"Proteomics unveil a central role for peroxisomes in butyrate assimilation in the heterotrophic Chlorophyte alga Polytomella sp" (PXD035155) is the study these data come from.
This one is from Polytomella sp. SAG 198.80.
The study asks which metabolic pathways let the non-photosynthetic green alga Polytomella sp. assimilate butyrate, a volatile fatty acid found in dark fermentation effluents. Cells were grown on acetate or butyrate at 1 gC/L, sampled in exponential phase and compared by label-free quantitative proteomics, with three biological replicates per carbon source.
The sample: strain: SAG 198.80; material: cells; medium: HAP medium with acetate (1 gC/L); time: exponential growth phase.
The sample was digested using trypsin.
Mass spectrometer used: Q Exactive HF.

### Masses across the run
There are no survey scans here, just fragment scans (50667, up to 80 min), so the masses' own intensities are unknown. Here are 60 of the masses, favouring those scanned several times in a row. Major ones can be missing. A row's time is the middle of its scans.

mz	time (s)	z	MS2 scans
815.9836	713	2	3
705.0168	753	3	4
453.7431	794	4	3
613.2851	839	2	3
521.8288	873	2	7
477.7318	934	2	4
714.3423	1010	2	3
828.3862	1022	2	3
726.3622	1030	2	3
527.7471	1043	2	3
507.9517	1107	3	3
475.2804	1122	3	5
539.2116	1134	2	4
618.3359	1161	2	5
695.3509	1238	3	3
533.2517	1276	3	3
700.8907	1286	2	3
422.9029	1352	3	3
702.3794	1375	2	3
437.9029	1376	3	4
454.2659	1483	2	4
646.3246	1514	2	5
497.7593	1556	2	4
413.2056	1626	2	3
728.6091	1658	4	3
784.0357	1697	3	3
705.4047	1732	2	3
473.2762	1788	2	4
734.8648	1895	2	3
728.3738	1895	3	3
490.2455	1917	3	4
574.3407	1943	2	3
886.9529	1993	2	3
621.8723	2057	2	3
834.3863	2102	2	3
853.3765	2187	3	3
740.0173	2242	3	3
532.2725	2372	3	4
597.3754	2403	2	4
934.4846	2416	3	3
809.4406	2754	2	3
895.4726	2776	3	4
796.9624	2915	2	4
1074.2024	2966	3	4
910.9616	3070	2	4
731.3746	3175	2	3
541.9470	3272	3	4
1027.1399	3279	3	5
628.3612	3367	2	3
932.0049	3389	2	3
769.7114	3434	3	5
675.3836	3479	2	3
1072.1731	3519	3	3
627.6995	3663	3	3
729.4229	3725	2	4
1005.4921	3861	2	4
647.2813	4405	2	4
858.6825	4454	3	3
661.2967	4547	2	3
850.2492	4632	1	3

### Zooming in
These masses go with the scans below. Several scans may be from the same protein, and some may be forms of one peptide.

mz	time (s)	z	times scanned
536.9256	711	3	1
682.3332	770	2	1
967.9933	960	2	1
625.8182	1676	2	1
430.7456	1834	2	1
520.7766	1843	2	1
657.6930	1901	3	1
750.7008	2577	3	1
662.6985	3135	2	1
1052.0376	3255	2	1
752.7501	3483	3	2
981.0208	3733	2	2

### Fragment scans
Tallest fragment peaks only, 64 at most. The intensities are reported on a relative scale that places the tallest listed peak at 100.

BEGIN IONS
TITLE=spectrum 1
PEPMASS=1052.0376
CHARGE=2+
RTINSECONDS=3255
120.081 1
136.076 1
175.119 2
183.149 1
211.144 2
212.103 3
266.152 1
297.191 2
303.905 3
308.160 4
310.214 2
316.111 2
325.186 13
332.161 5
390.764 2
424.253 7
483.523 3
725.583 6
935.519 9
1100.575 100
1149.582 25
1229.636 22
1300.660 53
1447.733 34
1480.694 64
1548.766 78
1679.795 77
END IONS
Putative IDs:
#1 NPLVMTFAEPSLSNQIWR (99%)
Source protein: AAA+ ATPase domain-containing protein (PPAR00522_LOCUS11629, A0A7S0V2B2, Polytomella parva)
Fragment ions:
120.081 → imm. F
175.119 → y1
183.149 → int(PL-CO)
211.144 → int(PL)
212.103 → b2
297.191 → a3
308.160 → b3-NH3
310.214 → int(PLV)
325.186 → b3
332.161 → int(VMT)
424.253 → b4
1100.575 → y9
1229.636 → y10
1300.660 → b12
1447.733 → y12
1548.766 → y13
1679.795 → y14

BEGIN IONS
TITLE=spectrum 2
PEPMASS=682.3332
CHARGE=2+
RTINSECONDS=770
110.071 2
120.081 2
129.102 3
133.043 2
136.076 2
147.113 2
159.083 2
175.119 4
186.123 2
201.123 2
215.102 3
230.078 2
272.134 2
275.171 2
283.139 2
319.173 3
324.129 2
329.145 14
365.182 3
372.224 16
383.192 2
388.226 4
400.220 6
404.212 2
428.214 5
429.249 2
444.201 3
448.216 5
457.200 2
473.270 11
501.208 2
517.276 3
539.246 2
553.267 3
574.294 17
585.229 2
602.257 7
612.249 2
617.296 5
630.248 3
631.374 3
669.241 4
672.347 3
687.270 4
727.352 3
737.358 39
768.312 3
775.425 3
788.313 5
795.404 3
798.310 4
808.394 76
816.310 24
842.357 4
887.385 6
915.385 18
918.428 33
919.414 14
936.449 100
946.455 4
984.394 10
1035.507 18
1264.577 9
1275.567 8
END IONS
Putative IDs:
#1 VDNVQAYGEVNR (99%)
Source protein: EIF2B subunit epsilon/gamma LbH domain-containing protein (PPAR00522_LOCUS20257, A0A7S0VKK6, Polytomella parva)
Fragment ions:
136.076 → imm. Y
175.119 → y1
215.102 → b2
230.078 → int(DN)
272.134 → y2-NH3
329.145 → b3
388.226 → y3
400.220 → a4
428.214 → b4
457.200 → int(DNVQ)
517.276 → y4
539.246 → b5-NH3
574.294 → y5
737.358 → y6
808.394 → y7
919.414 → y8-NH3
936.449 → y8
1035.507 → y9
1264.577 → y11

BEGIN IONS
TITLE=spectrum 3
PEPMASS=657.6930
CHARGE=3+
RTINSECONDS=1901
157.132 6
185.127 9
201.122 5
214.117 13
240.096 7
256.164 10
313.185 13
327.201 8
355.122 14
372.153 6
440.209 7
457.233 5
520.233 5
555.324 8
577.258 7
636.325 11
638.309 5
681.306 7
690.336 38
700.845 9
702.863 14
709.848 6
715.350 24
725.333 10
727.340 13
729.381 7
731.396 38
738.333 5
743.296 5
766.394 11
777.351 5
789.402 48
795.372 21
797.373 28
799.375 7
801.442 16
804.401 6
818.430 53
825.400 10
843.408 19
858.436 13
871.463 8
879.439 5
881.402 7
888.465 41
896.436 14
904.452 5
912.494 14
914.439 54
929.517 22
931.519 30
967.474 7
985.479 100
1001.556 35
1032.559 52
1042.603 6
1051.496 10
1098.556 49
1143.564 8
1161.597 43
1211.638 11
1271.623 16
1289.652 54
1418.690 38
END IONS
Putative IDs:
#1 LAAALLEQETLSGEEIRK (99%)
Source protein: AAA+ ATPase domain-containing protein (PPAR00522_LOCUS11629, A0A7S0V2B2, Polytomella parva)
Fragment ions:
157.132 → a2
185.127 → b2
214.117 → int(AAA)
256.164 → b3
327.201 → b4
636.325 → y11-H2O^2
700.845 → y12-H2O^2
709.848 → y12^2
731.396 → y6
766.394 → y13^2
818.430 → y7
904.452 → b17-NH3^2
931.519 → y8
1032.559 → y9
1161.597 → y10
1289.652 → y11
1418.690 → y12

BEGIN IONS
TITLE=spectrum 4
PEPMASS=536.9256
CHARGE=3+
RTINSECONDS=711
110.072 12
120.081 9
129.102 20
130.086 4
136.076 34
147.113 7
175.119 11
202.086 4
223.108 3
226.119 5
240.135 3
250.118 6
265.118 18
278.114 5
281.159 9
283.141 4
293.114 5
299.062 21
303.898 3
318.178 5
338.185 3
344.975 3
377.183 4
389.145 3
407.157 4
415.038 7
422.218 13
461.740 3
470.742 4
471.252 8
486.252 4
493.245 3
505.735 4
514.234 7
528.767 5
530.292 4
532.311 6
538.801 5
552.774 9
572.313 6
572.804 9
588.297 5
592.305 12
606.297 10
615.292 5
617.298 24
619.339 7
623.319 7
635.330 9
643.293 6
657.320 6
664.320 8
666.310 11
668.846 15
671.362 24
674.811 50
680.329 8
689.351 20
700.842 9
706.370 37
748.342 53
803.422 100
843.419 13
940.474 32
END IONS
Putative IDs:
#1 YENYVHPSSTIGNK (99%)
Source protein: EIF2B subunit epsilon/gamma LbH domain-containing protein (PPAR00522_LOCUS20257, A0A7S0VKK6, Polytomella parva)
Fragment ions:
110.072 → imm. H
129.102 → y1-H2O
130.086 → y1-NH3
136.076 → imm. Y
147.113 → y1
250.118 → int(NY-CO)
265.118 → a2
278.114 → int(NY)
293.114 → b2
318.178 → y3
377.183 → int(NYV)
389.145 → b3-H2O
407.157 → b3
461.740 → y9-H2O^2
470.742 → y9^2
486.252 → int(PSSTI)
532.311 → y5
619.339 → y6
666.310 → b12-NH3^2
674.811 → b12^2
689.351 → y7-NH3
706.370 → y7
803.422 → y8
940.474 → y9

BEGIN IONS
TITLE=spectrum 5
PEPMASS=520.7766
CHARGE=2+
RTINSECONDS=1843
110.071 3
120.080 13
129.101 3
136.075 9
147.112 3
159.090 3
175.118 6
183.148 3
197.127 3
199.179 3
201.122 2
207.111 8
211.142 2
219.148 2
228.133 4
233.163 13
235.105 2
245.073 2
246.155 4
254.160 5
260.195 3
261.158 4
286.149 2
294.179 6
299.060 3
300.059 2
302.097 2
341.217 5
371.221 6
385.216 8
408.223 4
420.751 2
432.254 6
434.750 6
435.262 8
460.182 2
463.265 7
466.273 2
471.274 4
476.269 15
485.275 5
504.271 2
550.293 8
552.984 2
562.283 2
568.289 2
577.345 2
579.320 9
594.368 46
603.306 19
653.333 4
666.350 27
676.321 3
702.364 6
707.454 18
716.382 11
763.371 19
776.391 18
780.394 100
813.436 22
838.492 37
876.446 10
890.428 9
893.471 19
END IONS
Putative IDs:
#1 FLNSFSGLR (99%)
Source protein: SAC domain-containing protein (PPAR00522_LOCUS1288, A0A7S0URE1, Polytomella parva)
Fragment ions:
120.080 → imm. F
175.118 → y1
233.163 → a2
261.158 → b2
432.254 → y4
579.320 → y5
666.350 → y6
763.371 → y7-NH3
780.394 → y7
876.446 → y8-NH3
893.471 → y8
Probable co-eluting peptide: AYDEGWMIPRPPK [z=3] - y1 147.112, b2 235.105, y3 341.217, y5 594.368, y6 707.454, y7 838.492

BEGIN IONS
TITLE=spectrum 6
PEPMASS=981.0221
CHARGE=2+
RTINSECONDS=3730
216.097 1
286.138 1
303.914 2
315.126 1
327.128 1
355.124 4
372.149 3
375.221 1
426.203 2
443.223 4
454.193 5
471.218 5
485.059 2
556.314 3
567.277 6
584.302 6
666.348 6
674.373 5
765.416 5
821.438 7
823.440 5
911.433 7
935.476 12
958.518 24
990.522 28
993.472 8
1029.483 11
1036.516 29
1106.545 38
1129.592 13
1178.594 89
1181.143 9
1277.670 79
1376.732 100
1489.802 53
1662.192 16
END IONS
Putative IDs:
#1 ANEGVIVVAATNFAEVLDK via the M+1 peak (98%)
Source protein: AAA+ ATPase domain-containing protein (PPAR00522_LOCUS11629, A0A7S0V2B2, Polytomella parva)
Fragment ions:
216.097 → int(TN)
286.138 → int(EGV)
315.126 → b3
355.124 → b4-NH3
372.149 → b4
375.221 → y3
443.223 → a5
454.193 → b5-NH3
471.218 → b5
567.277 → b6-NH3
584.302 → b6
666.348 → b7-NH3
674.373 → y6
765.416 → b8-NH3
821.438 → y7
935.476 → y8
1036.516 → y9
1178.594 → y11
1277.670 → y12
1376.732 → y13
1489.802 → y14

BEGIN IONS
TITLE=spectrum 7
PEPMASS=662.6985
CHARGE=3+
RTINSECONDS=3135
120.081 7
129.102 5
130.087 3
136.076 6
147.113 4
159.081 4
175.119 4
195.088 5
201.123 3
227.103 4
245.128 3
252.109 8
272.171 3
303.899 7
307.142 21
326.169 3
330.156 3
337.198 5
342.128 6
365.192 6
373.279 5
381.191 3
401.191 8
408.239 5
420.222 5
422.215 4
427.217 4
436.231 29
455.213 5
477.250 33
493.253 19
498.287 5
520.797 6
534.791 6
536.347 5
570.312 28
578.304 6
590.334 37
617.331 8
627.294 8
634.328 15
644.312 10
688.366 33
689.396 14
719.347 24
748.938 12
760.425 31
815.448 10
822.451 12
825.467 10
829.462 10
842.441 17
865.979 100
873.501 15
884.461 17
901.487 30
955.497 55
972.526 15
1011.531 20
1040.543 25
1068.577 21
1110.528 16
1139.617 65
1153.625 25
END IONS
Putative IDs:
#1 ASPSFGRPLEALAVLGIC(+57.02)K (99%)
Source protein: SAC domain-containing protein (PPAR00522_LOCUS1288, A0A7S0URE1, Polytomella parva)
Fragment ions:
120.081 → imm. F
129.102 → y1-H2O
130.087 → y1-NH3
147.113 → y1
307.142 → y2
420.222 → y3
477.250 → y4
590.334 → y5
689.396 → y6
748.938 → y14^2
760.425 → y7
865.979 → y16^2

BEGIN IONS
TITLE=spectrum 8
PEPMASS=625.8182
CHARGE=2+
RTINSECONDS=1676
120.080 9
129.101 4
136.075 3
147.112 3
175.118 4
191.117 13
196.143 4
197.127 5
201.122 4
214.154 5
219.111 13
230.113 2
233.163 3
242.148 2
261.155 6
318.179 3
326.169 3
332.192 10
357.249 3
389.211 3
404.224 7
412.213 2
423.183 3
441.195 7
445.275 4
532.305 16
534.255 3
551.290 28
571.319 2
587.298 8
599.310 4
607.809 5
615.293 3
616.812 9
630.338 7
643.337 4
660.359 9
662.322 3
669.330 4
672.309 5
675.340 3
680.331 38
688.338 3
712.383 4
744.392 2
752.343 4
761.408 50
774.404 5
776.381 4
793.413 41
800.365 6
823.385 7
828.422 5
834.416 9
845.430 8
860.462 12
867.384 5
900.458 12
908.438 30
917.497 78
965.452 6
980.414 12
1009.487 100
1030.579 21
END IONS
Putative IDs:
#1 QLTDLEFGTAR (99%)
Source protein: SAC domain-containing protein (PPAR00522_LOCUS1288, A0A7S0URE1, Polytomella parva)
Fragment ions:
120.080 → imm. F
175.118 → y1
214.154 → a2
230.113 → int(GTA)
242.148 → b2
326.169 → b3-NH3
404.224 → y4
441.195 → b4-NH3
551.290 → y5
616.812 → precursor-H2O^2
662.322 → y6-H2O
680.331 → y6
776.381 → y7-NH3
793.413 → y7
908.438 → y8
1009.487 → y9

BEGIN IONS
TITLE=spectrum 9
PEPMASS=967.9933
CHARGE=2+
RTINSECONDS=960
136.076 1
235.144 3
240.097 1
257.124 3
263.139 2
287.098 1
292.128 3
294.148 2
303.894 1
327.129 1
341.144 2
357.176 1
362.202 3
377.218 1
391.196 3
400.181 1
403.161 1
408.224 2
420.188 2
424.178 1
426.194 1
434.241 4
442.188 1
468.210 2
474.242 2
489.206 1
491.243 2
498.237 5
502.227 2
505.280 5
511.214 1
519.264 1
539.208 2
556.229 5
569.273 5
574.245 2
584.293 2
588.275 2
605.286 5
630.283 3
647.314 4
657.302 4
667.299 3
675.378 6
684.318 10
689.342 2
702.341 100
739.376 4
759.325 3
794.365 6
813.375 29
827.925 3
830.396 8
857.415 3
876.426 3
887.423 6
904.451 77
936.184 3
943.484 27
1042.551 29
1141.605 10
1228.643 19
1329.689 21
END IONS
Putative IDs:
#1 VYQQSTSVVLQPNETNK (99%)
Source protein: SAC domain-containing protein (PPAR00522_LOCUS1288, A0A7S0URE1, Polytomella parva)
Fragment ions:
136.076 → imm. Y
235.144 → a2
257.124 → int(QQ)
263.139 → b2
292.128 → int(YQ)
341.144 → int(PNE)
362.202 → y3
391.196 → b3
420.188 → int(YQQ)
442.188 → int(PNET)
491.243 → y4
502.227 → b4-NH3
519.264 → b4
588.275 → b5-H2O
605.286 → y5
684.318 → y6-H2O
702.341 → y6
794.365 → b7
813.375 → y7-NH3
827.925 → y15-H2O^2
830.396 → y7
943.484 → y8
1042.551 → y9
1141.605 → y10
1228.643 → y11
1329.689 → y12

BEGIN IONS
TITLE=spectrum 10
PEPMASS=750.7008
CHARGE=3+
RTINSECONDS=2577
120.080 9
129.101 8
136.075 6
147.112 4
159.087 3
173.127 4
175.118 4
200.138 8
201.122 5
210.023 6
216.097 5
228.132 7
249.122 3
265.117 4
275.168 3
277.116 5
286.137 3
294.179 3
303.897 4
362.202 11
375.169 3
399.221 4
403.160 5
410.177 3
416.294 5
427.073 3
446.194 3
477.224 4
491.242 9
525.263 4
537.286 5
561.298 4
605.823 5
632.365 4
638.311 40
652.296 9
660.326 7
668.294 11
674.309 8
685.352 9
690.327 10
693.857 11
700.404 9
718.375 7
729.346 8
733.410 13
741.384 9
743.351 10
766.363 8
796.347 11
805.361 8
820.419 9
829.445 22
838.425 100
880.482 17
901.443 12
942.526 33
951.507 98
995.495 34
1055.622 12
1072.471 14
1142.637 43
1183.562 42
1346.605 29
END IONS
Putative IDs:
#1 NLNSQGAQGSENVISLFESQK (90%)
Source protein: AAA+ ATPase domain-containing protein (PPAR00522_LOCUS11629, A0A7S0V2B2, Polytomella parva)
Fragment ions:
120.080 → imm. F
129.101 → y1-H2O
147.112 → y1
200.138 → a2
228.132 → b2
275.168 → y2
362.202 → y3
491.242 → y4
638.311 → y5
668.294 → b7-NH3
796.347 → b8-NH3
820.419 → y7-H2O
838.425 → y7
951.507 → y8

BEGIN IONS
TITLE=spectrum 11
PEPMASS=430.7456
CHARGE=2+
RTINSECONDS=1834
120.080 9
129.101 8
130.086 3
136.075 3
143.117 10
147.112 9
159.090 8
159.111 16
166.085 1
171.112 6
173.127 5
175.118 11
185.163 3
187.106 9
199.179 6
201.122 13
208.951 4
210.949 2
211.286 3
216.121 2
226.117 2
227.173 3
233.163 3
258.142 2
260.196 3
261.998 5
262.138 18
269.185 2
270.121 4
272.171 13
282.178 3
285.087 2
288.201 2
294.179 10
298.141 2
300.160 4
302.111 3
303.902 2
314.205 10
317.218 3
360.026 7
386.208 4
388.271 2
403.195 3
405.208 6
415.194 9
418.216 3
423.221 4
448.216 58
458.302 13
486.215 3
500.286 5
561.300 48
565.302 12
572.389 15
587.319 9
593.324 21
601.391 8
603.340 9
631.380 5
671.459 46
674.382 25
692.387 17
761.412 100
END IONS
Putative IDs:
#1 VSLLWDK (99%)
Source protein: SAC domain-containing protein (PPAR00522_LOCUS1288, A0A7S0URE1, Polytomella parva)
Fragment ions:
129.101 → y1-H2O
130.086 → y1-NH3
147.112 → y1
159.090 → imm. W
159.111 → a2
173.127 → int(SL-CO)
187.106 → b2
199.179 → int(LL-CO)
201.122 → int(SL)
227.173 → int(LL)
262.138 → y2
282.178 → b3-H2O
302.111 → int(WD)
314.205 → int(SLL)
415.194 → int(LWD)
448.216 → y3
500.286 → int(SLLW)
561.300 → y4
674.382 → y5
761.412 → y6

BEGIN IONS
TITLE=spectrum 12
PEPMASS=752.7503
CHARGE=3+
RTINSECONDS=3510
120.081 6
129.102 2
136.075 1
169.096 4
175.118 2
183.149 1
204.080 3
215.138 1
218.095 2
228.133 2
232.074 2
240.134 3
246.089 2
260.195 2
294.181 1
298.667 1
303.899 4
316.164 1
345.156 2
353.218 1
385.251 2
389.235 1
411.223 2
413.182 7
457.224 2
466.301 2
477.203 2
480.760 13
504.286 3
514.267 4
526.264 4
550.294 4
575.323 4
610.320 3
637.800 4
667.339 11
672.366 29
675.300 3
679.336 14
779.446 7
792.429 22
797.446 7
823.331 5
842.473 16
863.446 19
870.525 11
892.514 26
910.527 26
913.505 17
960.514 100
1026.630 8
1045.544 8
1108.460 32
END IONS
Putative IDs:
#1 LGLLQAGGSLPAAFPAIEQQFK (90%)
Source protein: SAC domain-containing protein (PPAR00522_LOCUS1288, A0A7S0URE1, Polytomella parva)
Fragment ions:
120.081 → imm. F
129.102 → y1-H2O
169.096 → int(PA)
240.134 → int(PAA)
294.181 → y2
316.164 → int(AFP)
353.218 → int(LPAA)
411.223 → int(PAIE)
480.760 → y8^2
550.294 → y4
667.339 → int(PAIEQQ)
679.336 → y5
779.446 → b9-H2O
792.429 → y6
797.446 → b9
863.446 → y7
892.514 → b10-H2O
910.527 → b10
960.514 → y8

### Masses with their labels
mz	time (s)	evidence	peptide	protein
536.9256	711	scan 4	YENYVHPSSTIGNK	EIF2B subunit epsilon/gamma LbH domain-containing protein (A0A7S0VKK6)
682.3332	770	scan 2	VDNVQAYGEVNR	EIF2B subunit epsilon/gamma LbH domain-containing protein (A0A7S0VKK6)
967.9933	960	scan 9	VYQQSTSVVLQPNETNK	SAC domain-containing protein (A0A7S0URE1)
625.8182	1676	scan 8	QLTDLEFGTAR	SAC domain-containing protein (A0A7S0URE1)
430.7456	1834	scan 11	VSLLWDK	SAC domain-containing protein (A0A7S0URE1)
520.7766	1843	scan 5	FLNSFSGLR	SAC domain-containing protein (A0A7S0URE1)
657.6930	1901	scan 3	LAAALLEQETLSGEEIRK	AAA+ ATPase domain-containing protein (A0A7S0V2B2)
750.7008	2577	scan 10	NLNSQGAQGSENVISLFESQK	AAA+ ATPase domain-containing protein (A0A7S0V2B2)
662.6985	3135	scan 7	ASPSFGRPLEALAVLGIC(+57.02)K	SAC domain-containing protein (A0A7S0URE1)
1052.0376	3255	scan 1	NPLVMTFAEPSLSNQIWR	AAA+ ATPase domain-containing protein (A0A7S0V2B2)
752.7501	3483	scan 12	LGLLQAGGSLPAAFPAIEQQFK	SAC domain-containing protein (A0A7S0URE1)
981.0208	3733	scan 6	ANEGVIVVAATNFAEVLDK via the M+1 peak	AAA+ ATPase domain-containing protein (A0A7S0V2B2)

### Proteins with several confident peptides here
- Scans 1, 3, 6 and 10: 4 peptides of AAA+ ATPase domain-containing protein (PPAR00522_LOCUS11629, A0A7S0V2B2, Polytomella parva). These scans cover residues 75-95, 203-220, 397-415 and 673-690 of its 785 residues.
- Scans 2 and 4: 2 peptides of EIF2B subunit epsilon/gamma LbH domain-containing protein (PPAR00522_LOCUS20257, A0A7S0VKK6, Polytomella parva). These scans cover residues 151-162 and 183-196 of its 296 residues.
- Scans 5, 7, 8, 9, 11 and 12: 6 peptides of SAC domain-containing protein (PPAR00522_LOCUS1288, A0A7S0URE1, Polytomella parva). These scans cover residues 9-25, 44-62, 192-202, 329-337, 355-361 and 417-438 of its 666 residues.